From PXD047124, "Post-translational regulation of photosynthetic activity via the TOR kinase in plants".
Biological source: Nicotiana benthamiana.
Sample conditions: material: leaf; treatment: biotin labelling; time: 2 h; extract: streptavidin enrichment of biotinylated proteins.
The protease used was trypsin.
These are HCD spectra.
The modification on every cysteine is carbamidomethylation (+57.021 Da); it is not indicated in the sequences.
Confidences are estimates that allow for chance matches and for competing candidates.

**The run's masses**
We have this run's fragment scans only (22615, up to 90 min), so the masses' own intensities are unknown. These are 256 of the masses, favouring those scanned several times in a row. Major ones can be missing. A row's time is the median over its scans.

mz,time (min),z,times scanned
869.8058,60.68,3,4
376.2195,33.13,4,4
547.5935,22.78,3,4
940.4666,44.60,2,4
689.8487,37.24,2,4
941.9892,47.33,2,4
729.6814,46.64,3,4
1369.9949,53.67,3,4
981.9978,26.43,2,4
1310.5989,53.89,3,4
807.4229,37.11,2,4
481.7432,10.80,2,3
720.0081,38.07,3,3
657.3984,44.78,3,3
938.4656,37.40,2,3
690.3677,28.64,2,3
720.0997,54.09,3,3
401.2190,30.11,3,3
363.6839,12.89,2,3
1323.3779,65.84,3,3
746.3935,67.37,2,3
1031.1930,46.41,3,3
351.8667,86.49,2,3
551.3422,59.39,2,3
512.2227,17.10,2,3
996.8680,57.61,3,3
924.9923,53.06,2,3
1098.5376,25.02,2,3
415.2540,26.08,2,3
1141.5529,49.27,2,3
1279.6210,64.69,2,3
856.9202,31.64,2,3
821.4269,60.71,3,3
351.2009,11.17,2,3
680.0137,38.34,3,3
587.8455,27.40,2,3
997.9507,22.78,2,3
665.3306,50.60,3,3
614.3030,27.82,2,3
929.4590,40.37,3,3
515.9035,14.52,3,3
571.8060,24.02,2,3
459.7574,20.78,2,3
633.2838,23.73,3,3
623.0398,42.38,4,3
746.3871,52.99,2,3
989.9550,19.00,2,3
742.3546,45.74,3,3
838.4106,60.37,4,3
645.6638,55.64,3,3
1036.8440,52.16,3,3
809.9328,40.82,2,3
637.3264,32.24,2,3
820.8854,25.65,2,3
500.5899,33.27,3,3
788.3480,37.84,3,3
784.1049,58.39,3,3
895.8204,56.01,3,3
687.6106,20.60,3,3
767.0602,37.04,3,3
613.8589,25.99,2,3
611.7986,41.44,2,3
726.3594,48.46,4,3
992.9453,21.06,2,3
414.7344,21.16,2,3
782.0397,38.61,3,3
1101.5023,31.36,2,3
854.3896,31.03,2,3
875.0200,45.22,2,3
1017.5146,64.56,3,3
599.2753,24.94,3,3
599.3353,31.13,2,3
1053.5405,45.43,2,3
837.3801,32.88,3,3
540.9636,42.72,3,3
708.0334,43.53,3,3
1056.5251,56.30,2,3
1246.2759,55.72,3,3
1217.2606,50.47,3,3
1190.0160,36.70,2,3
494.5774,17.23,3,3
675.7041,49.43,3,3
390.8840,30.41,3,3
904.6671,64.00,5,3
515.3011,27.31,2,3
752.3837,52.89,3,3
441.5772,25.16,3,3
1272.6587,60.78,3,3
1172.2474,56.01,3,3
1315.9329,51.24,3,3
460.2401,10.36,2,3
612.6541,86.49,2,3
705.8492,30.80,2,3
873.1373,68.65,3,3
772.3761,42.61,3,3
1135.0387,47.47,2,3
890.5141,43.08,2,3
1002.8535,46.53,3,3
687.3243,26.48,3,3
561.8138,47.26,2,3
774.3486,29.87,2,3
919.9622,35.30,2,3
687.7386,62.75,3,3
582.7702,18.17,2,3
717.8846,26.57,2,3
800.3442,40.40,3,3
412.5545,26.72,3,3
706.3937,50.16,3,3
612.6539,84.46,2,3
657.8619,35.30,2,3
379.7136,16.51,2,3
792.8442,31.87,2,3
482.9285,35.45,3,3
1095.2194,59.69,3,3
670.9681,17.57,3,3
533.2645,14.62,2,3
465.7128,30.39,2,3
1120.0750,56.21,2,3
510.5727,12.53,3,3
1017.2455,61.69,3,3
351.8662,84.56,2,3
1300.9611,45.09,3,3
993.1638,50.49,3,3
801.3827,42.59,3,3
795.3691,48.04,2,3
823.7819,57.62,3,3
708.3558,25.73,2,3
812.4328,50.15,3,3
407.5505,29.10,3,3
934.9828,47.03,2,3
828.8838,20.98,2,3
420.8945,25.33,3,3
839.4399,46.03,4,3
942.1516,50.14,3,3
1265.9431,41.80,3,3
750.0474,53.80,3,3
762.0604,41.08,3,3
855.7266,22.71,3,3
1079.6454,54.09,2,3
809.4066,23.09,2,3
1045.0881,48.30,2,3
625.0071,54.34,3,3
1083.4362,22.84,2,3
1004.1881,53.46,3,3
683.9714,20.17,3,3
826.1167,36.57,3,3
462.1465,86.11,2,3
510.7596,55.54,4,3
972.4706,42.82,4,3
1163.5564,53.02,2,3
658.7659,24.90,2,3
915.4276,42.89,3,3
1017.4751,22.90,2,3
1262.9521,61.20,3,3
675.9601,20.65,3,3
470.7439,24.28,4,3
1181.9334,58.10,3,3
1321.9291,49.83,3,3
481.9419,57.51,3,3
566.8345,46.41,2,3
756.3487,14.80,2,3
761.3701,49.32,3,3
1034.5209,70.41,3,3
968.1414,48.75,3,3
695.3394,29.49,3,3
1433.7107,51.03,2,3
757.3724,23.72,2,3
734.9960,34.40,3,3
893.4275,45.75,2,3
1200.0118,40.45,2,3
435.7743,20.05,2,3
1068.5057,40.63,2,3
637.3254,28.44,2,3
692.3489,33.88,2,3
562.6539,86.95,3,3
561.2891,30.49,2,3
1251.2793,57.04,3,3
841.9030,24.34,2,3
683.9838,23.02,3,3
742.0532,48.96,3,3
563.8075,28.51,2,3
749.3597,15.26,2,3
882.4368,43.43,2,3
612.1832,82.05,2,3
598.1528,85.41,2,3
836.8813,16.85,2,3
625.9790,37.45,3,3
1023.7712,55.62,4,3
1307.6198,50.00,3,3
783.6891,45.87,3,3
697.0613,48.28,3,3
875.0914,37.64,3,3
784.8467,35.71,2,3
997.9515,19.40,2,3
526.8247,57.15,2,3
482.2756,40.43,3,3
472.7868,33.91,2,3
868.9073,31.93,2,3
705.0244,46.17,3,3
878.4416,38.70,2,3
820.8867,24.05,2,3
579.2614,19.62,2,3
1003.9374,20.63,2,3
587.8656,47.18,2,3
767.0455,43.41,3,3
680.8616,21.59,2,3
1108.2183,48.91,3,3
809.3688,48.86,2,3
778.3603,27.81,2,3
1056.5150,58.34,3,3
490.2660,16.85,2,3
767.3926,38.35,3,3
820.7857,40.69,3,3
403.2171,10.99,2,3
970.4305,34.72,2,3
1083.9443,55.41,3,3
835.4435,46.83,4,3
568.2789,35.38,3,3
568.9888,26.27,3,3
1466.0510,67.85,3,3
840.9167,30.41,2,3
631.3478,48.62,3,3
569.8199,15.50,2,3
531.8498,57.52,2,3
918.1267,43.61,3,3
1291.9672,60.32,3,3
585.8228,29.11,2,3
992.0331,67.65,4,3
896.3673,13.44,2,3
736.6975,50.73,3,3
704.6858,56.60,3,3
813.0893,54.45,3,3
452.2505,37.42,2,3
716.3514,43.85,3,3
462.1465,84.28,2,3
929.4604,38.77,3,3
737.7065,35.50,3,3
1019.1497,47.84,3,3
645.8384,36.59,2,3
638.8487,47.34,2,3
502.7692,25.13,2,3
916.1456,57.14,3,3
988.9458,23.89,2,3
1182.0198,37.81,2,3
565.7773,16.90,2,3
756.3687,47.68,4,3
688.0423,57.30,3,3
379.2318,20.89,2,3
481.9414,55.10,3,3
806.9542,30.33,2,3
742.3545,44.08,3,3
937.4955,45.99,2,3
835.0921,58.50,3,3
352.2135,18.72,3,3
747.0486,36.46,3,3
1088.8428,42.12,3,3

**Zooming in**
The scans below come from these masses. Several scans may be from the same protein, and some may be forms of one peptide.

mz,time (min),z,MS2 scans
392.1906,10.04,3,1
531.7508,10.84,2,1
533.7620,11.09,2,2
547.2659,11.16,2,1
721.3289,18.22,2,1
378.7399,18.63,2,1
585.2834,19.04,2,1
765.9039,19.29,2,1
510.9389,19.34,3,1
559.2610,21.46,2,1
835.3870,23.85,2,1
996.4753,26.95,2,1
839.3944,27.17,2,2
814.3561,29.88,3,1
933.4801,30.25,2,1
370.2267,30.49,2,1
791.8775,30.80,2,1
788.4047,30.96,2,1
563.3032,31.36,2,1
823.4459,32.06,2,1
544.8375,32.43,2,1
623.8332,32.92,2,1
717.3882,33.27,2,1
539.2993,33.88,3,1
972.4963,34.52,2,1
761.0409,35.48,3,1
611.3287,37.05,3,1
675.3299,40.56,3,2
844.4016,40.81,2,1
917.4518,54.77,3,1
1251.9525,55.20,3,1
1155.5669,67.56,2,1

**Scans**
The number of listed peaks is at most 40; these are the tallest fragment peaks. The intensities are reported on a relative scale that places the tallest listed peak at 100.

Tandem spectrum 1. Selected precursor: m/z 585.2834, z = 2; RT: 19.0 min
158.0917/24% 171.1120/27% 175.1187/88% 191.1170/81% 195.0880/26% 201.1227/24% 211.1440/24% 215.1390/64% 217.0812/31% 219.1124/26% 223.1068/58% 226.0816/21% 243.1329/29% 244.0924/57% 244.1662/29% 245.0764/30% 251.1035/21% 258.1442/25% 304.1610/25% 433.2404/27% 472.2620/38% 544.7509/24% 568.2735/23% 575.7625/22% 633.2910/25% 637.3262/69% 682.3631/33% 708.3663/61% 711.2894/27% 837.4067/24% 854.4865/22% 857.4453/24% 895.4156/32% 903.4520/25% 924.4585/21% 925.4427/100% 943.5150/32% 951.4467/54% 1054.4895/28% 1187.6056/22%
Peptide call: AFNEAGFSAQK
Match confidence: confident, 99%
Could also be: none found
Source protein: GDSL esterase/lipase At5g62930 (LOC104242386, A0A1U7Y1C8, Nicotiana sylvestris)
Ion assignments: a2 = 191.1170 | b2 = 219.1124 | y2-NH3 = 258.1442 | y4 = 433.2404 | y6 = 637.3262 | y7 = 708.3663 | y8 = 837.4067 | y9 = 951.4467

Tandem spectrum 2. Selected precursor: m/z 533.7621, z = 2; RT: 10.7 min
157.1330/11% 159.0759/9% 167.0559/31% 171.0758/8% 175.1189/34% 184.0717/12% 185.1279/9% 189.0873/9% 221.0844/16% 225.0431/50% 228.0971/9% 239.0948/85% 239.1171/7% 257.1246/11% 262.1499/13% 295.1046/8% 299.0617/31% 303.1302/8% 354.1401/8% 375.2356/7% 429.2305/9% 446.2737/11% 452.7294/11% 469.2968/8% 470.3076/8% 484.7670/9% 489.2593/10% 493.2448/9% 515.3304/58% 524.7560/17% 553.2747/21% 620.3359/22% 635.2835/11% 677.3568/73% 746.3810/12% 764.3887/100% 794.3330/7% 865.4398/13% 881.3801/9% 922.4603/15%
Peptide call: GSGTSGSSALSR
Match confidence: confident, 99%
Could also be: none found
Source protein: Uncharacterized protein At3g49720 (LOC107778703, A0A1S3YR05, Nicotiana tabacum)
Ion assignments: AL-CO internal = 157.1330 | GT internal = 159.0759 | TS-H2O internal = 171.0758 | y1 = 175.1189 | b3-H2O = 184.0717 | AL internal = 185.1279 | TS internal = 189.0873 | y2 = 262.1499 | b4 = 303.1302 | y3 = 375.2356 | y4 = 446.2737 | y10-H2O++ = 452.7294 | p-H2O++ = 524.7560 | y6 = 620.3359 | y7 = 677.3568 | y8-H2O = 746.3810 | y8 = 764.3887 | y9 = 865.4398 | y10 = 922.4603

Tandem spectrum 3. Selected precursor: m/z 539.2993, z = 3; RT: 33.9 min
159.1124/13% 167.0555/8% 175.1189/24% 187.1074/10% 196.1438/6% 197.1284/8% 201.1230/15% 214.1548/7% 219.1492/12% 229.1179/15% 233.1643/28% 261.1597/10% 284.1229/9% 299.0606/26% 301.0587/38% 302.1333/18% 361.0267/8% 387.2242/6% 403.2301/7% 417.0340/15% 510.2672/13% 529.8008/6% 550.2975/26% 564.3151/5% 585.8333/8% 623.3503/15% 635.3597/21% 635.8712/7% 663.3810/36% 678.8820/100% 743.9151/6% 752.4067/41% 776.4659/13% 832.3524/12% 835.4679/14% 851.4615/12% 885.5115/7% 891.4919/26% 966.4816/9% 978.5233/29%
Peptide call: unidentified

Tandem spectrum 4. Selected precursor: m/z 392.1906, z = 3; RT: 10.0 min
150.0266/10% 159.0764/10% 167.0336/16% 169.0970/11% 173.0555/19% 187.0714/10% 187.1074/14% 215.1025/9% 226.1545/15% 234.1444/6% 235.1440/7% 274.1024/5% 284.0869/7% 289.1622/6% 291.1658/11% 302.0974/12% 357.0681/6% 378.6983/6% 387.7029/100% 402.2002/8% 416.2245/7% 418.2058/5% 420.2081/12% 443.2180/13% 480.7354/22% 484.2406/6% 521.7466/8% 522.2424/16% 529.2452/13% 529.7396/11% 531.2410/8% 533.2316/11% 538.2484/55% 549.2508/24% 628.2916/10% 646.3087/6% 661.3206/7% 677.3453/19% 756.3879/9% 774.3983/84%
Peptide call: VDGEPKEEGSK
Match confidence: confident, 99%
Could also be: none found
Source protein: Co-chaperone protein p23 (LOC104220652, A0A1U7VU22, Nicotiana sylvestris)
Ion assignments: GE-CO internal = 159.0764 | DG internal = 173.0555 | GE internal = 187.0714 | a2 = 187.1074 | b2 = 215.1025 | PK internal = 226.1545 | y2 = 234.1444 | EGS internal = 274.1024 | DGE-H2O internal = 284.0869 | y3 = 291.1658 | DGE internal = 302.0974 | y7-H2O++ = 378.6983 | y7++ = 387.7029 | y4-H2O = 402.2002 | y4 = 420.2081 | y8-H2O++ = 443.2180 | y9++ = 480.7354 | EPKE internal = 484.2406 | y10-H2O++ = 529.2452 | y10-NH3++ = 529.7396 | y5-H2O = 531.2410 | y10++ = 538.2484 | y5 = 549.2508 | PKEEGS internal = 628.2916 | y6 = 677.3453 | y7-H2O = 756.3879 | y7 = 774.3983

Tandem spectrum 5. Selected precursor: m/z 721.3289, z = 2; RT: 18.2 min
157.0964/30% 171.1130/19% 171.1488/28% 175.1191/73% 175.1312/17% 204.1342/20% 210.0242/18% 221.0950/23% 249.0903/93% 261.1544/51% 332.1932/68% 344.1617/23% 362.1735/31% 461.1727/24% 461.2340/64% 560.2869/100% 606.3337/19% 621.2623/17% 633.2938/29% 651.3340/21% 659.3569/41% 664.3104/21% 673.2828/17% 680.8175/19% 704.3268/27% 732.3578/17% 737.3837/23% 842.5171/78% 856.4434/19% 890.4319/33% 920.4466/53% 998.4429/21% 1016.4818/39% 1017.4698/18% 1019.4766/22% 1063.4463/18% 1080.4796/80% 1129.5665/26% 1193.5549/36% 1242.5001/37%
Peptide call: M[+15.9949]TLCNM[+15.9949]VVEAGGK
Match confidence: confident, 99%
Could also be: none found
Source protein: 3-isopropylmalate dehydratase large subunit, chloroplastic-like (LOC107830165, A0AC58SN93, Nicotiana tabacum)
Ion assignments: y2 = 204.1342 | a2 = 221.0950 | b2 = 249.0903 | y3 = 261.1544 | y4 = 332.1932 | b3-H2O = 344.1617 | b3 = 362.1735 | y5 = 461.2340 | y9 = 920.4466 | y10-CH4SO = 1016.4818 | y10-NH3 = 1063.4463 | y10 = 1080.4796 | y11-CH4SO = 1129.5665 | y11 = 1193.5549

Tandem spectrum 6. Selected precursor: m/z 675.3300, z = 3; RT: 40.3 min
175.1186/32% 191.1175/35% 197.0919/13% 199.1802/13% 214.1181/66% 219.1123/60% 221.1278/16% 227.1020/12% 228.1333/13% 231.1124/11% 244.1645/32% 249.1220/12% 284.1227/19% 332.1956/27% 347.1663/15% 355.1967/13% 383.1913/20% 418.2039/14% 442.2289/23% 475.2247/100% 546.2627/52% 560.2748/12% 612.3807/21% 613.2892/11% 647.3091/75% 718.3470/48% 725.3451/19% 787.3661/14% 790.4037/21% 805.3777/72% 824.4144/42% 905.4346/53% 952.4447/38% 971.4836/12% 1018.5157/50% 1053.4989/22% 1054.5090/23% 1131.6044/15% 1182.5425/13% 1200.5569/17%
Peptide call: VNLDPEGVFTFSATAGAGDR
Match confidence: confident, 99%
Could also be: none found
Source protein: Co-chaperone protein p23 (LOC104220652, A0A1U7VU22, Nicotiana sylvestris)
Ion assignments: y1 = 175.1186 | b2-NH3 = 197.0919 | b2 = 214.1181 | FT-CO internal = 221.1278 | PE internal = 227.1020 | NL internal = 228.1333 | FT-H2O internal = 231.1124 | FT internal = 249.1220 | PEG internal = 284.1227 | y3 = 347.1663 | PEGV internal = 383.1913 | y4 = 418.2039 | b4 = 442.2289 | y5 = 475.2247 | y6 = 546.2627 | y7 = 647.3091 | y8 = 718.3470 | b7 = 725.3451 | y9-H2O = 787.3661 | y9 = 805.3777 | b8 = 824.4144 | y10 = 952.4447 | b9 = 971.4836 | y11 = 1053.4989 | b10-H2O = 1054.5090 | y12-H2O = 1182.5425 | y12 = 1200.5569

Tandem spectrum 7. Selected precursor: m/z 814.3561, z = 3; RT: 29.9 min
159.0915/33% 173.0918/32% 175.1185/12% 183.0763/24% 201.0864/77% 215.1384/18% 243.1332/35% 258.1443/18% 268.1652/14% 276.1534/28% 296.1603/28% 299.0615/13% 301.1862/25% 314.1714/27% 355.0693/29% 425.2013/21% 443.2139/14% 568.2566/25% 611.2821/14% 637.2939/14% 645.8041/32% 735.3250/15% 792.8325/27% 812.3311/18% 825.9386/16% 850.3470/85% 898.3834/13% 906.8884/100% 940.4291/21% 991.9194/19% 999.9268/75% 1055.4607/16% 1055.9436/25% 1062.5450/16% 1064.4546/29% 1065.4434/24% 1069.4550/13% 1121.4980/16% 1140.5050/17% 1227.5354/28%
Peptide call: EALEWLDDNQSAEKEDYEEK
Match confidence: confident, 99%
Could also be: none found
Source protein: Luminal-binding protein 4 (BIP4, Q03684, Nicotiana tabacum) (or a close relative)
Ion assignments: imm. W = 159.0915 | a2 = 173.0918 | b2-H2O = 183.0763 | b2 = 201.0864 | LE-CO internal = 215.1384 | LE internal = 243.1332 | y2-H2O = 258.1443 | y2 = 276.1534 | b3-H2O = 296.1603 | b3 = 314.1714 | b4-H2O = 425.2013 | b4 = 443.2139 | y4 = 568.2566 | b5-H2O = 611.2821 | y12++ = 735.3250 | y13++ = 792.8325 | y6 = 812.3311 | y14++ = 850.3470 | y15-NH3++ = 898.3834 | y15++ = 906.8884 | y7 = 940.4291 | y16++ = 999.9268 | y17-H2O++ = 1055.4607 | y17-NH3++ = 1055.9436 | y17++ = 1064.4546 | y8 = 1069.4550 | y9 = 1140.5050 | y10 = 1227.5354

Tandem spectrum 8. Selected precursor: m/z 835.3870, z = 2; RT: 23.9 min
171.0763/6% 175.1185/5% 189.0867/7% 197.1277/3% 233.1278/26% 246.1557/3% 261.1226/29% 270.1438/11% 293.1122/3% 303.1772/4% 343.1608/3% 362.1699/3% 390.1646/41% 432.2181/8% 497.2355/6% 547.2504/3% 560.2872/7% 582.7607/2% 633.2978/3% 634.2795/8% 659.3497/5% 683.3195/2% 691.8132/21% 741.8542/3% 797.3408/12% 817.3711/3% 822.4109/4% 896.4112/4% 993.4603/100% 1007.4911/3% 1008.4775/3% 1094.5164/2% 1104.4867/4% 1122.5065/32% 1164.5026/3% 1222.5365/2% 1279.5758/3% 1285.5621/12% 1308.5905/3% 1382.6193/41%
Peptide call: TSVPYEPVYSDEGAR
Match confidence: confident, 99%
Could also be: none found
Source protein: 3-isopropylmalate dehydratase large subunit, chloroplastic-like (LOC107830165, A0AC58SN93, Nicotiana tabacum)
Ion assignments: b2-H2O = 171.0763 | y1 = 175.1185 | b2 = 189.0867 | VP internal = 197.1277 | PY-CO internal = 233.1278 | y2 = 246.1557 | PY internal = 261.1226 | b3-H2O = 270.1438 | YE internal = 293.1122 | y3 = 303.1772 | y7-H2O++ = 390.1646 | y4 = 432.2181 | y9++ = 497.2355 | y5 = 547.2504 | y6 = 634.2795 | y12++ = 691.8132 | y7 = 797.3408 | y8 = 896.4112 | y9 = 993.4603 | y10-H2O = 1104.4867 | y10 = 1122.5065 | y11 = 1285.5621 | y12 = 1382.6193

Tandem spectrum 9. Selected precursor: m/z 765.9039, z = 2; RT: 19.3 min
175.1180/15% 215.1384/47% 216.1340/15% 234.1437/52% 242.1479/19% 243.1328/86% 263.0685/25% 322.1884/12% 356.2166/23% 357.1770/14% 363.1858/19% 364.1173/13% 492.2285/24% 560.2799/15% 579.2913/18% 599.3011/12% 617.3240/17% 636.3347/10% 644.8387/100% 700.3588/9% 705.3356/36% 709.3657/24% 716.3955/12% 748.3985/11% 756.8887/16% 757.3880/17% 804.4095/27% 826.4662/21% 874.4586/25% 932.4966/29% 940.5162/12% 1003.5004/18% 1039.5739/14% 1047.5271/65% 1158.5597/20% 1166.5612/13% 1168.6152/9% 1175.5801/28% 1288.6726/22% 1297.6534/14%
Peptide call: LELQDKVNVEESK
Match confidence: confident, 99%
Could also be: none found
Source protein: a variant or close relative of Co-chaperone protein p23 (LOC104220652, A0A1U7VU22, Nicotiana sylvestris)
Ion assignments: a2 = 215.1384 | y2-H2O = 216.1340 | y2 = 234.1437 | LQ internal = 242.1479 | b2 = 243.1328 | b3 = 356.2166 | LQD internal = 357.1770 | y3 = 363.1858 | y4 = 492.2285 | y10-H2O++ = 579.2913 | b5 = 599.3011 | y11++ = 644.8387 | y12-H2O++ = 700.3588 | y6 = 705.3356 | y12++ = 709.3657 | p-H2O++ = 756.8887 | p-NH3++ = 757.3880 | y7 = 804.4095 | b7 = 826.4662 | y8 = 932.4966 | b9 = 1039.5739 | y9 = 1047.5271 | y10-NH3 = 1158.5597 | b10 = 1168.6152 | y10 = 1175.5801 | y11 = 1288.6726 | b11 = 1297.6534

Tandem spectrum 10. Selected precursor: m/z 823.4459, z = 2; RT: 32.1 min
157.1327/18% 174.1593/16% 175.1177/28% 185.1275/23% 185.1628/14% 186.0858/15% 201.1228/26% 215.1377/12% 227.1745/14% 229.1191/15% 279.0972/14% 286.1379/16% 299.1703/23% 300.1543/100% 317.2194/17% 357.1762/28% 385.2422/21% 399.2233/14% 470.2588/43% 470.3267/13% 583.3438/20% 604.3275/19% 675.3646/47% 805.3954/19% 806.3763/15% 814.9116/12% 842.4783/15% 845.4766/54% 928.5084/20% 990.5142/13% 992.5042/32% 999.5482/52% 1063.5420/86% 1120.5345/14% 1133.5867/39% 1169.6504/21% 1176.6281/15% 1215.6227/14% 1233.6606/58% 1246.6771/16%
Peptide call: LADIGIAM[+15.9949]GIAGTEVAK
Match confidence: confident, 99%
Could also be: none found
Source protein: P-type Ca(2+) transporter (LOC104227137, A0A1U7WCA2, Nicotiana sylvestris)
Ion assignments: a2 = 157.1327 | b2 = 185.1275 | y2-NH3 = 201.1228 | DI internal = 229.1191 | DIG internal = 286.1379 | GIAG internal = 299.1703 | b3 = 300.1543 | y3 = 317.2194 | ADIG internal = 357.1762 | DIGI internal = 399.2233 | b5 = 470.2588 | b6 = 583.3438 | y6 = 604.3275 | y7 = 675.3646 | y9 = 845.4766 | y10-CH4SO = 928.5084 | y10 = 992.5042 | y11-CH4SO = 999.5482 | y11 = 1063.5420 | y13-CH4SO = 1169.6504 | y12 = 1176.6281

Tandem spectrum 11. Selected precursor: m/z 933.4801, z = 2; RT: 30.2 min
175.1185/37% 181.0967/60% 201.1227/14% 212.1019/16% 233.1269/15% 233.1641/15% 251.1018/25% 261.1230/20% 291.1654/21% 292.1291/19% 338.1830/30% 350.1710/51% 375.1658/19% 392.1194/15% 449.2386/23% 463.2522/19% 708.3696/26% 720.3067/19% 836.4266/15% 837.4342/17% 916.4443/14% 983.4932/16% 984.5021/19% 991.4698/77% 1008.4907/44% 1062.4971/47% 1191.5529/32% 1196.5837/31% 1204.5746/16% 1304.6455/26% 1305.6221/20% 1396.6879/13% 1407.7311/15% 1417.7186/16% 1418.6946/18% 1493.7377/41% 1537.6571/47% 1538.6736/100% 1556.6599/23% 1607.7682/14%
Peptide call: SYVVILEAGPSADTTQSK
Match confidence: probable, 90%
Could also be: none found
Source protein: Uncharacterized protein LOC104223818 (LOC104223818, A0A1U7WG62, Nicotiana sylvestris)
Ion assignments: b2 = 251.1018 | b3 = 350.1710 | b4 = 449.2386 | y4 = 463.2522 | y9-H2O = 916.4443 | y10 = 991.4698 | y11 = 1062.4971 | y12 = 1191.5529 | y13 = 1304.6455 | y14 = 1417.7186

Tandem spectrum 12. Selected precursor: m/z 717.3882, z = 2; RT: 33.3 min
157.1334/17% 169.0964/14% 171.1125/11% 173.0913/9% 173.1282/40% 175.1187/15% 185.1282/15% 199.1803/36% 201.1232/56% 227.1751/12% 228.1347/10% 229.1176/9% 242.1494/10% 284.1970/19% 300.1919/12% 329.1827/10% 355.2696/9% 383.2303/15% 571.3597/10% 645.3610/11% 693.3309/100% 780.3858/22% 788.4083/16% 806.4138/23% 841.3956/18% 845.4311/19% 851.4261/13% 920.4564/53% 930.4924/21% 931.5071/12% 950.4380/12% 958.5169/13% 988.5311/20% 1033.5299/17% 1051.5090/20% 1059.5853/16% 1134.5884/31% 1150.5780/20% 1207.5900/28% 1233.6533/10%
Peptide call: SIVTLNLPSYGGGR
Match confidence: confident, 99%
Could also be: none found
Source protein: Diacylglycerol kinase (LOC104221495, A0A1U7VWV1, Nicotiana sylvestris)
Ion assignments: a2 = 173.1282 | y1 = 175.1187 | b2 = 201.1232 | LN internal = 228.1347 | b3 = 300.1919 | TLN internal = 329.1827 | b4-H2O = 383.2303 | y7 = 693.3309 | y8-H2O = 788.4083 | y8 = 806.4138 | y9 = 920.4564 | y11 = 1134.5884 | y12 = 1233.6533

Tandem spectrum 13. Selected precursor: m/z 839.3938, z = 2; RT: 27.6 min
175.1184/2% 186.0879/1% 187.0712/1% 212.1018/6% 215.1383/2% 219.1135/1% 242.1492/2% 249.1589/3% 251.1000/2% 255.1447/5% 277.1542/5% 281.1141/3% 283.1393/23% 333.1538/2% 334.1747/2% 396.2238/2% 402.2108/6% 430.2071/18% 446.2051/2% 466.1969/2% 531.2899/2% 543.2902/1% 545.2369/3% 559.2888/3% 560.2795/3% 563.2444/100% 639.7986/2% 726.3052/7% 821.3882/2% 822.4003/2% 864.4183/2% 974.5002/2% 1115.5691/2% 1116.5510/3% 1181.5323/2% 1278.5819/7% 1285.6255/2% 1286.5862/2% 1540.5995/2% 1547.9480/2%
Peptide call: no reliable match

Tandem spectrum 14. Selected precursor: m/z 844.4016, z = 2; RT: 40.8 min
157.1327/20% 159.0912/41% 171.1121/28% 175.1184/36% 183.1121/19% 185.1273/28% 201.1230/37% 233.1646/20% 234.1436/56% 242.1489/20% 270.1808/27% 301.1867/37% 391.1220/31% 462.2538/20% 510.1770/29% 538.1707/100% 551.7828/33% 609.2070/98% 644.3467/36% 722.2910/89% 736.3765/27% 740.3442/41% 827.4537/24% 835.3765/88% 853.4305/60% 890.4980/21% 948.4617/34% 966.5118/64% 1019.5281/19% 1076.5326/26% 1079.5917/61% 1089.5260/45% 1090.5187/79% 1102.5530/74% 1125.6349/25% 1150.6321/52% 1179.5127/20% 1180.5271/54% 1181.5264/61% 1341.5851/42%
Peptide call: no reliable match

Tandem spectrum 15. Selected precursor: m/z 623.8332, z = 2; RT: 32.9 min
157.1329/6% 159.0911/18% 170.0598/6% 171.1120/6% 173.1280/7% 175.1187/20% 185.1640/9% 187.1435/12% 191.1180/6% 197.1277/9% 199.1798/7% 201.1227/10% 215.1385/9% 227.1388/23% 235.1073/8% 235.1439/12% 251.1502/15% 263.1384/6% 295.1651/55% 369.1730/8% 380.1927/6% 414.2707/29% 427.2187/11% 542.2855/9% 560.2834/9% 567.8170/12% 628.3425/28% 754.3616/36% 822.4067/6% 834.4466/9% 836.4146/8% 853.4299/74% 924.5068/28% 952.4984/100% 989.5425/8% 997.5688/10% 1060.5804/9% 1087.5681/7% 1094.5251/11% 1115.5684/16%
Peptide call: WAQRPDVVYL
Match confidence: confident, 99%
Could also be: none found
Source protein: Co-chaperone protein p23 (LOC104220652, A0A1U7VU22, Nicotiana sylvestris)
Ion assignments: imm. W = 159.0911 | VY-CO internal = 235.1439 | VY internal = 263.1384 | y2 = 295.1651 | b6-NH3++ = 369.1730 | b7++ = 427.2187 | b4 = 542.2855 | b6 = 754.3616 | b7 = 853.4299 | a8 = 924.5068 | b8 = 952.4984 | y8 = 989.5425 | y9 = 1060.5804 | a9 = 1087.5681 | b9 = 1115.5684

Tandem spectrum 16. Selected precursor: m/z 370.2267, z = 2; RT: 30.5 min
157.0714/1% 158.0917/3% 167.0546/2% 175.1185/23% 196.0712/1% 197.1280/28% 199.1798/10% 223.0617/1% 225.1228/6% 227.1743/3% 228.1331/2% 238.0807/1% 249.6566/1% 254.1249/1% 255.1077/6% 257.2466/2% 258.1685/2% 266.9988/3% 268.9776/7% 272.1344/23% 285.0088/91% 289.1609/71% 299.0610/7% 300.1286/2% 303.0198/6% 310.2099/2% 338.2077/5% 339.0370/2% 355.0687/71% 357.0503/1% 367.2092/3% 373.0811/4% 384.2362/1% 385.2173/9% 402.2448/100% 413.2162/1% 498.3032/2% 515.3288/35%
Peptide call: [-17.0265]-QIIIGGR
Match confidence: confident, 98%
Could also be: none found
Source protein: Aldehyde oxidase GLOX (LOC104243522, A0A1U7YCQ6, Nicotiana sylvestris)
Ion assignments: y1-NH3 = 158.0917 | y1 = 175.1185 | a2 = 197.1280 | II-CO internal = 199.1798 | b2 = 225.1228 | II internal = 227.1743 | IGG internal = 228.1331 | y5-NH3++ = 249.6566 | y5++ = 258.1685 | y3-NH3 = 272.1344 | y3 = 289.1609 | a3 = 310.2099 | b3 = 338.2077 | y4-H2O = 384.2362 | y4-NH3 = 385.2173 | y4 = 402.2448 | y5-NH3 = 498.3032 | y5 = 515.3288

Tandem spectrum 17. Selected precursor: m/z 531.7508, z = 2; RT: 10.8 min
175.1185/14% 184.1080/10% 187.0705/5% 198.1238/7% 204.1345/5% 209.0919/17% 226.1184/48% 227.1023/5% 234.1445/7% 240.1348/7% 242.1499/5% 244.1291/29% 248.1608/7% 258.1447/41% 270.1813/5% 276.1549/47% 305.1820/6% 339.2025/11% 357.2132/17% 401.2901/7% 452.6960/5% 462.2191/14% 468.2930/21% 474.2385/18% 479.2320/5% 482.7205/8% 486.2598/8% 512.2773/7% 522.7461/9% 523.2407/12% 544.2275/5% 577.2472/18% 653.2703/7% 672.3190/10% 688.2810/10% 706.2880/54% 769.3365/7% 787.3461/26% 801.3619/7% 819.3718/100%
Peptide call: DKLEDADEK
Match confidence: confident, 99%
Could also be: none found
Source protein: RuBisCO large subunit-binding protein subunit alpha (LOC104245920, A0A1U7YDA0, Nicotiana sylvestris)
Ion assignments: DA internal = 187.0705 | b2-H2O = 226.1184 | b2-NH3 = 227.1023 | b2 = 244.1291 | y2-H2O = 258.1447 | y2 = 276.1549 | b3-H2O = 339.2025 | b3 = 357.2132 | y4 = 462.2191 | y8++ = 474.2385 | b4 = 486.2598 | p-H2O++ = 522.7461 | p-NH3++ = 523.2407 | y5 = 577.2472 | b6 = 672.3190 | y6-H2O = 688.2810 | y6 = 706.2880 | b7-H2O = 769.3365 | b7 = 787.3461 | y7-H2O = 801.3619 | y7 = 819.3718

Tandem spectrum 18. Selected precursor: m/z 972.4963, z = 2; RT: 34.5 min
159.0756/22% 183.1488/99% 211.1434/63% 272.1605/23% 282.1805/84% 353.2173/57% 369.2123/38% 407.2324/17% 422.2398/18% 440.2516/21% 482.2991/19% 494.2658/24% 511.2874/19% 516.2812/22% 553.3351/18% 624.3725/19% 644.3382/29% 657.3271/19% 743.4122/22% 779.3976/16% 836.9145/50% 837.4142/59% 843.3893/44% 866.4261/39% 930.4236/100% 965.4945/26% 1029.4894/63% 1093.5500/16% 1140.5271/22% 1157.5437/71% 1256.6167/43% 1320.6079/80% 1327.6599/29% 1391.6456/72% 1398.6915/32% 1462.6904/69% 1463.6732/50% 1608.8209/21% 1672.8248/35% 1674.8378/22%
Peptide call: SALPIAAYQVSGEYSM[+15.9949]IK
Match confidence: confident, 99%
Could also be: none found
Source protein: Delta-aminolevulinic acid dehydratase (LOC104235927, A0A1U7X7J1, Nicotiana sylvestris)
Ion assignments: b2 = 159.0756 | LP-CO internal = 183.1488 | LP internal = 211.1434 | b3 = 272.1605 | ALP internal = 282.1805 | PIAA internal = 353.2173 | b4 = 369.2123 | y3 = 407.2324 | b5 = 482.2991 | y4 = 494.2658 | PIAAY internal = 516.2812 | b6 = 553.3351 | b7 = 624.3725 | PIAAYQ internal = 644.3382 | y5 = 657.3271 | y7-CH4SO = 779.3976 | y15++ = 836.9145 | y15++ iso1 = 837.4142 | y7 = 843.3893 | y8-CH4SO = 866.4261 | y8 = 930.4236 | y9-CH4SO = 965.4945 | y9 = 1029.4894 | y10-CH4SO = 1093.5500 | y10-NH3 = 1140.5271 | y10 = 1157.5437 | y11-CH4SO = 1256.6167 | y11 = 1320.6079 | y12-CH4SO = 1327.6599 | y12 = 1391.6456 | y13-CH4SO = 1398.6915 | y13 = 1462.6904 | y15-CH4SO = 1608.8209 | y15 = 1672.8248

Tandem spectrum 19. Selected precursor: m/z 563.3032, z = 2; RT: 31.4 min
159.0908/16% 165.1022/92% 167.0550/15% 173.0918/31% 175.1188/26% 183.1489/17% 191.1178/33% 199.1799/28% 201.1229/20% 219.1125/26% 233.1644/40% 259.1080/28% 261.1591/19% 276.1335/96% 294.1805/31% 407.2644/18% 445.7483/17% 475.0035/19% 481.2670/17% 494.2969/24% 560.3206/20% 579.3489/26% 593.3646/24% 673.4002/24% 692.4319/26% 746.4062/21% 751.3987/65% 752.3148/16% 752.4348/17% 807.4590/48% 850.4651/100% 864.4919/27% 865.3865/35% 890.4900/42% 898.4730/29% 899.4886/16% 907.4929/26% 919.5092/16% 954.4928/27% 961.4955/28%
Peptide call: FQVGDTALFK
Match confidence: confident, 99%
Could also be: none found
Source protein: Early nodulin-like protein 2 isoform X1 (LOC104228765, A0A1U7WY53, Nicotiana sylvestris)
Ion assignments: b2-NH3 = 259.1080 | b2 = 276.1335 | y2 = 294.1805 | y3 = 407.2644 | y5 = 579.3489 | y7 = 751.3987 | y8 = 850.4651

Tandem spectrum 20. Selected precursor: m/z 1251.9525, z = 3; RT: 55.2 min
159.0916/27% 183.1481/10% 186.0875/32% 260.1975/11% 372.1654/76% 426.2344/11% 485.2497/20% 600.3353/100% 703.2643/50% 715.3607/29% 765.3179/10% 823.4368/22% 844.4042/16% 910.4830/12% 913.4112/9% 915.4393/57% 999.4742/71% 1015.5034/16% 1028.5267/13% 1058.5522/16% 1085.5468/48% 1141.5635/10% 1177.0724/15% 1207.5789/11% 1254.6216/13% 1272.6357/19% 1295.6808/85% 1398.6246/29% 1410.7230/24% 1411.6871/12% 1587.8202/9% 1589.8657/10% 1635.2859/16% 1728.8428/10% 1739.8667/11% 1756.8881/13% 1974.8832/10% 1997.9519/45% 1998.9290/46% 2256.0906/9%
Peptide call: GQWLPGLASPTYLDGSLPGDNGFDPLGLAEDPENLK
Match confidence: probable, 90%
Could also be: none found
Source protein: a variant or close relative of Chlorophyll a-b binding protein 4, chloroplastic-like (LOC142176518, A0AC58TTK9, Nicotiana tabacum)
Ion assignments: imm. W = 159.0916 | b2 = 186.0875 | y2 = 260.1975 | b3 = 372.1654 | PGLAS internal = 426.2344 | b4 = 485.2497 | y5 = 600.3353 | y6 = 715.3607 | b8 = 823.4368 | y7 = 844.4042 | b9 = 910.4830 | y8 = 915.4393 | y19++ = 999.4742 | y9 = 1028.5267 | y10 = 1085.5468 | b12-NH3 = 1254.6216 | y12 = 1295.6808 | y13 = 1410.7230 | y32++ = 1635.2859 | y16 = 1728.8428 | b17-NH3 = 1739.8667 | b17 = 1756.8881 | y19 = 1997.9519

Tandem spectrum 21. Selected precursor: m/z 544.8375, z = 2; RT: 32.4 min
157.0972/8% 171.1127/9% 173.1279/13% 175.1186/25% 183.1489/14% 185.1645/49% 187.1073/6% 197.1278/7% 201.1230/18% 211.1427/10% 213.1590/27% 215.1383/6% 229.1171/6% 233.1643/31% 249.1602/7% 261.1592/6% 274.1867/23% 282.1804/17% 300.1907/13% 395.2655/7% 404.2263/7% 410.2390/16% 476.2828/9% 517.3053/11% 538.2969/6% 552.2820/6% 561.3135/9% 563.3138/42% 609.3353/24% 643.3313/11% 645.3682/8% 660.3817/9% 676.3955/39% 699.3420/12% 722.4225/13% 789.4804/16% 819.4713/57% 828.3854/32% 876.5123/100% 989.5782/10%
Peptide call: VLSLISSTLR
Match confidence: confident, 99%
Could also be: none found
Source protein: P-type Ca(2+) transporter (LOC104227137, A0A1U7WCA2, Nicotiana sylvestris)
Ion assignments: LS-CO internal = 173.1279 | y1 = 175.1186 | a2 = 185.1645 | TL-H2O internal = 197.1278 | LS internal = 201.1230 | b2 = 213.1590 | TL internal = 215.1383 | b3-H2O = 282.1804 | b3 = 300.1907 | b4-H2O = 395.2655 | y4 = 476.2828 | y5 = 563.3138 | y6 = 676.3955 | y7 = 789.4804 | y8 = 876.5123

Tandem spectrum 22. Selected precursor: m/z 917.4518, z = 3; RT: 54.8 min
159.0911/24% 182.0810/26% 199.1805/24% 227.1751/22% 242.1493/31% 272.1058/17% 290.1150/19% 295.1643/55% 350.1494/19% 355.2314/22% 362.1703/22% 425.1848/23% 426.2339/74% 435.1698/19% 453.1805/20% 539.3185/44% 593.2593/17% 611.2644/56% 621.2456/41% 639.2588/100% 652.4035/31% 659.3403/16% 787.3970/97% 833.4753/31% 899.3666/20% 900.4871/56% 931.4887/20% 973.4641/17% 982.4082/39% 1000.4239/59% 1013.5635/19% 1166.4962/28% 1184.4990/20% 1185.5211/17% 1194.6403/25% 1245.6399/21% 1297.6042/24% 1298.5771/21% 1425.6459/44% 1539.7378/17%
Peptide call: unassigned

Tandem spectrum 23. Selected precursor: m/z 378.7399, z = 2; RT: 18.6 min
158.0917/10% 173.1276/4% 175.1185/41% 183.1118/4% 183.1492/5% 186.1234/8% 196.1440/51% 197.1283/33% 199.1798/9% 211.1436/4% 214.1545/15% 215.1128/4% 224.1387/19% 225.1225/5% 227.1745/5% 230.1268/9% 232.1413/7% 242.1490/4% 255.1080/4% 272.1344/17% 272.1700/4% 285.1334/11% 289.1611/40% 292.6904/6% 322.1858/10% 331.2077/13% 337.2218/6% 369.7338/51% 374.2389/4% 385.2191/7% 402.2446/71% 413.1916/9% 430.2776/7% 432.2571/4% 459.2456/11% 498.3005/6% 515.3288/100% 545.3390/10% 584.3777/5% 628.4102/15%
Against scan 16, the neutral mass is about 17.03 Da heavier. Shared peaks include scan 16's y1, y3, y4 and y5. Shifted by that mass: scan 16's b2 to 242.1490.
Peptide call: QIIIGGR
Match confidence: confident, 99%
Could also be: none found
Source protein: Aldehyde oxidase GLOX (LOC104243522, A0A1U7YCQ6, Nicotiana sylvestris)
Ion assignments: y1-NH3 = 158.0917 | y1 = 175.1185 | II-CO internal = 199.1798 | a2 = 214.1545 | y2-NH3 = 215.1128 | b2-H2O = 224.1387 | b2-NH3 = 225.1225 | II internal = 227.1745 | y2 = 232.1413 | b2 = 242.1490 | y3-NH3 = 272.1344 | y3 = 289.1611 | b3-H2O = 337.2218 | p-H2O++ = 369.7338 | y4-NH3 = 385.2191 | y4 = 402.2446 | y5-NH3 = 498.3005 | y5 = 515.3288 | y6 = 628.4102

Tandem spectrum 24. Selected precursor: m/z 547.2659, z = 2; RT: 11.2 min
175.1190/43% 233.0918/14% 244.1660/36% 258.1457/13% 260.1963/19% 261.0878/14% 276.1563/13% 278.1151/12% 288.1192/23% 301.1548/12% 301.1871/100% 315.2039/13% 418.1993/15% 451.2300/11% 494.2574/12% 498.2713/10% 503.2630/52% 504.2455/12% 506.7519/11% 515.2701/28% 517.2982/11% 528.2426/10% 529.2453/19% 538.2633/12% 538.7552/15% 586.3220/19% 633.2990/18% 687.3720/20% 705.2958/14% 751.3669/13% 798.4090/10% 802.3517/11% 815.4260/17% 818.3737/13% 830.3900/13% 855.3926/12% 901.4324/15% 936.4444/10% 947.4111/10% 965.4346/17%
Peptide call: KAM[+15.9949]DDAGLEK
Match confidence: confident, 99%
Could also be: none found
Source protein: Luminal-binding protein 4 (BIP4, Q03684, Nicotiana tabacum)
Ion assignments: y2-H2O = 258.1457 | y2 = 276.1563 | y5 = 517.2982 | p-H2O++ = 538.2633 | p-NH3++ = 538.7552 | b7 = 705.2958 | b8 = 818.3737 | y8-CH4SO = 830.3900 | y9-CH4SO = 901.4324 | b9 = 947.4111 | y9 = 965.4346

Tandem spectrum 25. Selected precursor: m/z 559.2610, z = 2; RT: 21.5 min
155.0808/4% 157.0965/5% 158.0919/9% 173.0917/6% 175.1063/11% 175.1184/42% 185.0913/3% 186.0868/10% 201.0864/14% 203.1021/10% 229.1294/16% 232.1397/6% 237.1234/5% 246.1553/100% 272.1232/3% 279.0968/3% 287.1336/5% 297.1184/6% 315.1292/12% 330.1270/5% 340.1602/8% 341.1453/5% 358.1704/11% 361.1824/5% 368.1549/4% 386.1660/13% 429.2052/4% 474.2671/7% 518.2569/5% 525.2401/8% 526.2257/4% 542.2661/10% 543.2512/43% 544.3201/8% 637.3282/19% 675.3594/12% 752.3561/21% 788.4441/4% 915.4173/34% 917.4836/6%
Peptide call: TTYDYLEGR
Match confidence: confident, 99%
Could also be: none found
Source protein: 3-isopropylmalate dehydratase large subunit, chloroplastic-like (LOC107830165, A0AC58SN93, Nicotiana tabacum)
Ion assignments: y1-NH3 = 158.0919 | a2 = 175.1063 | y1 = 175.1184 | b2-H2O = 185.0913 | b2 = 203.1021 | y2 = 232.1397 | y3 = 361.1824 | y4 = 474.2671 | y5 = 637.3282 | y6 = 752.3561 | y7 = 915.4173

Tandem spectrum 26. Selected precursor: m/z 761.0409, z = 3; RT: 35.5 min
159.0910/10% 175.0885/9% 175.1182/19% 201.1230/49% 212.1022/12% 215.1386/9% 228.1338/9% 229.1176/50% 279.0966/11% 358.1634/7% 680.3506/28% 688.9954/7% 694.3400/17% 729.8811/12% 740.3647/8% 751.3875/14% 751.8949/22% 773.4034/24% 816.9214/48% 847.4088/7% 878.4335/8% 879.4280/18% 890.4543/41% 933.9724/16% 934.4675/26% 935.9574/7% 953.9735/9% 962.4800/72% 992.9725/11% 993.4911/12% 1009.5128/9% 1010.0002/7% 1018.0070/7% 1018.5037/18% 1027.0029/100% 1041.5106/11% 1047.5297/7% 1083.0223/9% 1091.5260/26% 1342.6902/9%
Peptide call: VEEGSFSSVPLRDEFLENAR
Match confidence: confident, 99%
Could also be: none found
Source protein: Eukaryotic translation initiation factor 3 subunit E (LOC104231579, A0A1U7WZQ2, Nicotiana sylvestris)
Ion assignments: y1 = 175.1182 | a2 = 201.1230 | b2 = 229.1176 | b3 = 358.1634 | y11++ = 680.3506 | y12++ = 729.8811 | y13++ = 773.4034 | y14++ = 816.9214 | y7 = 878.4335 | y15++ = 890.4543 | y16++ = 933.9724 | y16++ iso1 = 934.4675 | y17-NH3++ = 953.9735 | y17++ = 962.4800 | y18-H2O++ = 1018.0070 | y18++ = 1027.0029 | y19-NH3++ = 1083.0223 | y19++ = 1091.5260 | y11-NH3 = 1342.6902

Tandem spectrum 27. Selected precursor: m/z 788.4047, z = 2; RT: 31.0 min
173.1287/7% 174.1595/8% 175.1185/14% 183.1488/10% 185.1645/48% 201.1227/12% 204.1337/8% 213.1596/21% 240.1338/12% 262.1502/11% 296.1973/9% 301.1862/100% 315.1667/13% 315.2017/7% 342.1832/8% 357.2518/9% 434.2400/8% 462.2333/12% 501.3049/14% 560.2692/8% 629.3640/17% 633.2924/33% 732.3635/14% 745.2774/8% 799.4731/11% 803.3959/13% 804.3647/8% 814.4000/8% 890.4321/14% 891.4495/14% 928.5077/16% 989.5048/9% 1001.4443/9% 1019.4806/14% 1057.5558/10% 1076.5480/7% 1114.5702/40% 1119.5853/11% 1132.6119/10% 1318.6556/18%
Peptide call: GSLGFGEEAVQSLPGK
Match confidence: confident, 99%
Could also be: none found
Source protein: acylaminoacyl-peptidase (LOC104224252, A0A1U7W287, Nicotiana sylvestris)
Ion assignments: SL-CO internal = 173.1287 | SL internal = 201.1227 | y2 = 204.1337 | b3-H2O = 240.1338 | y3 = 301.1862 | b4 = 315.1667 | a5 = 434.2400 | b5 = 462.2333 | y5 = 501.3049 | y6 = 629.3640 | y8 = 799.4731 | y9 = 928.5077 | y10 = 1057.5558 | y11 = 1114.5702 | y13 = 1318.6556

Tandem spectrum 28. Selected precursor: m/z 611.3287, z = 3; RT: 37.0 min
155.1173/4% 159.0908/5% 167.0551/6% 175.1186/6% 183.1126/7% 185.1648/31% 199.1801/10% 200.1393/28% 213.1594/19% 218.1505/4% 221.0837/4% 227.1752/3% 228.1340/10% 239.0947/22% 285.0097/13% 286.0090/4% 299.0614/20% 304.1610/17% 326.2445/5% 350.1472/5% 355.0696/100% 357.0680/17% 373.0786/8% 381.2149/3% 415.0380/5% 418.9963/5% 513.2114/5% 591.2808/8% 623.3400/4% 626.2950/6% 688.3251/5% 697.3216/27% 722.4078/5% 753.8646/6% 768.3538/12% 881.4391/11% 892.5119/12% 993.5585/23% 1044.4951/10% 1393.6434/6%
Peptide call: LVIIPDHYIFTTDER
Match confidence: probable, 90%
Could also be: none found
Source protein: 3-isopropylmalate dehydratase large subunit, chloroplastic-like (LOC107830165, A0AC58SN93, Nicotiana tabacum)
Ion assignments: y1 = 175.1186 | a2 = 185.1648 | b2 = 213.1594 | y2 = 304.1610 | b3 = 326.2445 | PDH internal = 350.1472 | PDHY internal = 513.2114 | y9++ = 591.2808 | PDHYI internal = 626.2950 | y11-H2O++ = 688.3251 | y11++ = 697.3216 | y12++ = 753.8646 | y6 = 768.3538 | y7 = 881.4391 | y8 = 1044.4951 | y11 = 1393.6434

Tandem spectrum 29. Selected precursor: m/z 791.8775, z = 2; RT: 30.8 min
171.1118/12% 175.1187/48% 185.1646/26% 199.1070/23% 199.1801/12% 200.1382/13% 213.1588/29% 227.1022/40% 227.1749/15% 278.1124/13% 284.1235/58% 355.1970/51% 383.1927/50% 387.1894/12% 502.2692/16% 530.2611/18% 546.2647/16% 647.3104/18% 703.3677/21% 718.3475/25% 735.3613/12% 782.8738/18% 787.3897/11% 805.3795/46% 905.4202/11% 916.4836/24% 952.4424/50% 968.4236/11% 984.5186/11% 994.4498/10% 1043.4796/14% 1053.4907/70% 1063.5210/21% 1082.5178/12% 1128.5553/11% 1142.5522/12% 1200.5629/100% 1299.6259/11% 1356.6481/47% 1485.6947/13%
Relative to scan 6, the neutral mass is about 441.23 Da lighter. Recurring here: that scan's y1, y6, y7, y8, y9, y10, y11 and y12. Shifted by that mass: scan 6's b7 to 284.1235 (b3 here), b8 to 383.1927 (b4 here), b9 to 530.2611 (b5 here).
Peptide call: PEGVFTFSATAGAGDR
Match confidence: confident, 99%
Could also be: none found
Source protein: Co-chaperone protein p23 (LOC104220652, A0A1U7VU22, Nicotiana sylvestris)
Ion assignments: y1 = 175.1187 | a2 = 199.1070 | b2 = 227.1022 | b3 = 284.1235 | a4 = 355.1970 | b4 = 383.1927 | a5 = 502.2692 | b5 = 530.2611 | y6 = 546.2647 | y7 = 647.3104 | y8 = 718.3475 | p-H2O++ = 782.8738 | y9 = 805.3795 | y10 = 952.4424 | y11 = 1053.4907 | y12 = 1200.5629 | y13 = 1299.6259 | y14 = 1356.6481 | y15 = 1485.6947

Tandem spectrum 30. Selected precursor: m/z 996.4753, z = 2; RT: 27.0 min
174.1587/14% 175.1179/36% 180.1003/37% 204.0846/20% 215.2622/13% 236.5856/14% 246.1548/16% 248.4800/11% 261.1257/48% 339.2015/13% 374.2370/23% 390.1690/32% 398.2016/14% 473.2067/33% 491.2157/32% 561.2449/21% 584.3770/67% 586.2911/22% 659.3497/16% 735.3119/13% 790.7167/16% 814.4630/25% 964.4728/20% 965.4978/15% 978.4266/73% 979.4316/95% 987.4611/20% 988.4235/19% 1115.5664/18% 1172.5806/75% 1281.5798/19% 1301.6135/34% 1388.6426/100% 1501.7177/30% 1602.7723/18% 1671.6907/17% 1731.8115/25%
Peptide call: LM[+15.9949]ETLSEGGEDETPLQVK
Match confidence: confident, 99%
Could also be: none found
Source protein: Calcium-transporting ATPase (LOC104246771, A0A1U7YCU2, Nicotiana sylvestris)
Ion assignments: b2 = 261.1257 | PLQ internal = 339.2015 | y3 = 374.2370 | b3 = 390.1690 | b4-H2O = 473.2067 | b4 = 491.2157 | y5 = 584.3770 | b5-H2O = 586.2911 | y7 = 814.4630 | p-CH4SO++ = 964.4728 | p-H2O++ = 987.4611 | y10 = 1115.5664 | y11 = 1172.5806 | y12 = 1301.6135 | y13 = 1388.6426 | y14 = 1501.7177 | y15 = 1602.7723 | y16 = 1731.8115

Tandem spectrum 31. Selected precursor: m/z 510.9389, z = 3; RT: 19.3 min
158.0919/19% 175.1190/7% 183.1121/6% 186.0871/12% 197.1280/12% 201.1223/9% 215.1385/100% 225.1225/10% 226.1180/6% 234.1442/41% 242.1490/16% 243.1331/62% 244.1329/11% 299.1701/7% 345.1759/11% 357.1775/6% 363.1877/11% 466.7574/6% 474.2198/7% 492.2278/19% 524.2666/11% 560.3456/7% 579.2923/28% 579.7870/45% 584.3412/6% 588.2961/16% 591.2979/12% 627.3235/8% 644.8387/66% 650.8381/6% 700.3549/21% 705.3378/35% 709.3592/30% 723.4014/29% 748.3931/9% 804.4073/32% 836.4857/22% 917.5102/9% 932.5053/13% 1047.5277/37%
Same neutral mass as scan 9, at another charge and at about the same time. Recurring here: that scan's y3, y4, y6, y7, y8, y9, y11++ and y12++.
Peptide call: LELQDKVNVEESK
Match confidence: confident, 99%
Could also be: none found
Source protein: a variant or close relative of Co-chaperone protein p23 (LOC104220652, A0A1U7VU22, Nicotiana sylvestris)
Ion assignments: a2 = 215.1385 | b2-H2O = 225.1225 | y2 = 234.1442 | LQ internal = 242.1490 | b2 = 243.1331 | y3-H2O = 345.1759 | LQD internal = 357.1775 | y3 = 363.1877 | y8++ = 466.7574 | y4-H2O = 474.2198 | y4 = 492.2278 | y9++ = 524.2666 | y10-H2O++ = 579.2923 | y10-NH3++ = 579.7870 | y10++ = 588.2961 | y5 = 591.2979 | y11++ = 644.8387 | y12-H2O++ = 700.3549 | y6 = 705.3378 | y12++ = 709.3592 | y7 = 804.4073 | y8 = 932.5053 | y9 = 1047.5277

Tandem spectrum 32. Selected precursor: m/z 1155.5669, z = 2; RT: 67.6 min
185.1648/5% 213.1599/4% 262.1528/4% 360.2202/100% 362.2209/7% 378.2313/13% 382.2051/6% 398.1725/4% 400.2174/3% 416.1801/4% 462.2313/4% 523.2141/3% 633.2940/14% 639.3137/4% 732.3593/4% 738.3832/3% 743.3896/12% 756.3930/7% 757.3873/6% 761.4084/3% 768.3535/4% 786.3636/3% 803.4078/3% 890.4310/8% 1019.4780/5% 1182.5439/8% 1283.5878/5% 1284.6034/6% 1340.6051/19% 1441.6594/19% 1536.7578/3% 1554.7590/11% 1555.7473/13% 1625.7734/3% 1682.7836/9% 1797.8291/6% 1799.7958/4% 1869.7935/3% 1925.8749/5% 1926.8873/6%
Peptide call: not identified

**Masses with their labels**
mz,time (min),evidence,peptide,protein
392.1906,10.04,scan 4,VDGEPKEEGSK,Co-chaperone protein p23 (A0A1U7VU22)
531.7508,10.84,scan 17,DKLEDADEK,RuBisCO large subunit-binding protein subunit alpha (A0A1U7YDA0)
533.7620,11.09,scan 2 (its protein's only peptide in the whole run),GSGTSGSSALSR,Uncharacterized protein At3g49720 (A0A1S3YR05) (rests on one peptide)
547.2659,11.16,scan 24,KAM[+15.9949]DDAGLEK,BIP4
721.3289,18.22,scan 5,M[+15.9949]TLCNM[+15.9949]VVEAGGK,"3-isopropylmalate dehydratase large subunit, chloroplastic-like (A0AC58SN93)"
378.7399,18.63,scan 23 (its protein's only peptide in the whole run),QIIIGGR,Aldehyde oxidase GLOX (A0A1U7YCQ6) (rests on one peptide)
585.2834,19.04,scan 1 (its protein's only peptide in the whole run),AFNEAGFSAQK,GDSL esterase/lipase At5g62930 (A0A1U7Y1C8) (rests on one peptide)
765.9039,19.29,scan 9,LELQDKVNVEESK,a variant or close relative of Co-chaperone protein p23 (A0A1U7VU22)
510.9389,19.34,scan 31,LELQDKVNVEESK,a variant or close relative of Co-chaperone protein p23 (A0A1U7VU22)
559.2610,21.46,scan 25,TTYDYLEGR,"3-isopropylmalate dehydratase large subunit, chloroplastic-like (A0AC58SN93)"
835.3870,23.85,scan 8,TSVPYEPVYSDEGAR,"3-isopropylmalate dehydratase large subunit, chloroplastic-like (A0AC58SN93)"
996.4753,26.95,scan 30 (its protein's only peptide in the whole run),LM[+15.9949]ETLSEGGEDETPLQVK,Calcium-transporting ATPase (A0A1U7YCU2) (rests on one peptide)
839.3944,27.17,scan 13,not assigned,-
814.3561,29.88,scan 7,EALEWLDDNQSAEKEDYEEK,BIP4 (or a close relative)
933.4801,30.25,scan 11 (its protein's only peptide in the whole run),SYVVILEAGPSADTTQSK,Uncharacterized protein LOC104223818 (A0A1U7WG62) (rests on one peptide)
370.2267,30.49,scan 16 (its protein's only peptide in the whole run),[-17.0265]-QIIIGGR,Aldehyde oxidase GLOX (A0A1U7YCQ6) (rests on one peptide)
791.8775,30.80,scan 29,PEGVFTFSATAGAGDR,Co-chaperone protein p23 (A0A1U7VU22)
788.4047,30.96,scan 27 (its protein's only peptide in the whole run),GSLGFGEEAVQSLPGK,acylaminoacyl-peptidase (A0A1U7W287) (rests on one peptide)
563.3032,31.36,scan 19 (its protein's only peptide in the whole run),FQVGDTALFK,Early nodulin-like protein 2 isoform X1 (A0A1U7WY53) (rests on one peptide)
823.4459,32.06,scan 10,LADIGIAM[+15.9949]GIAGTEVAK,P-type Ca(2+) transporter (A0A1U7WCA2)
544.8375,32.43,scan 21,VLSLISSTLR,P-type Ca(2+) transporter (A0A1U7WCA2)
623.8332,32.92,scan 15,WAQRPDVVYL,Co-chaperone protein p23 (A0A1U7VU22)
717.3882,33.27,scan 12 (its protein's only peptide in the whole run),SIVTLNLPSYGGGR,Diacylglycerol kinase (A0A1U7VWV1) (rests on one peptide)
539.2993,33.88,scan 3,not assigned,-
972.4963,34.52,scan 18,SALPIAAYQVSGEYSM[+15.9949]IK,Delta-aminolevulinic acid dehydratase (A0A1U7X7J1)
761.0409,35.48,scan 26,VEEGSFSSVPLRDEFLENAR,Eukaryotic translation initiation factor 3 subunit E (A0A1U7WZQ2)
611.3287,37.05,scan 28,LVIIPDHYIFTTDER,"3-isopropylmalate dehydratase large subunit, chloroplastic-like (A0AC58SN93)"
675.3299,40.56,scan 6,VNLDPEGVFTFSATAGAGDR,Co-chaperone protein p23 (A0A1U7VU22)
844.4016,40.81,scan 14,not assigned,-
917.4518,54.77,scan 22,not assigned,-
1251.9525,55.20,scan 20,GQWLPGLASPTYLDGSLPGDNGFDPLGLAEDPENLK,"a variant or close relative of Chlorophyll a-b binding protein 4, chloroplastic-like (A0AC58TTK9)"
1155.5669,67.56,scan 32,not assigned,-

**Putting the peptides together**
- Scans 4, 6, 9, 15, 29 and 31: 5 peptides of Co-chaperone protein p23 (LOC104220652, A0A1U7VU22, Nicotiana sylvestris) or of its close relatives.
- Scans 5, 8, 25 and 28: 4 peptides of 3-isopropylmalate dehydratase large subunit, chloroplastic-like (LOC107830165, A0AC58SN93, Nicotiana tabacum). These scans cover residues 125-139, 287-299 and 308-331 of its 508 residues.
- Scans 7 and 24: 2 peptides of Luminal-binding protein 4 (BIP4, Q03684, Nicotiana tabacum). These scans cover residues 352-361 and 610-629 of its 667 residues. 1 of the peptides could also come from a close relative.
- Scans 10 and 21: 2 peptides of P-type Ca(2+) transporter (LOC104227137, A0A1U7WCA2, Nicotiana sylvestris). These scans cover residues 190-199 and 744-760 of its 1062 residues.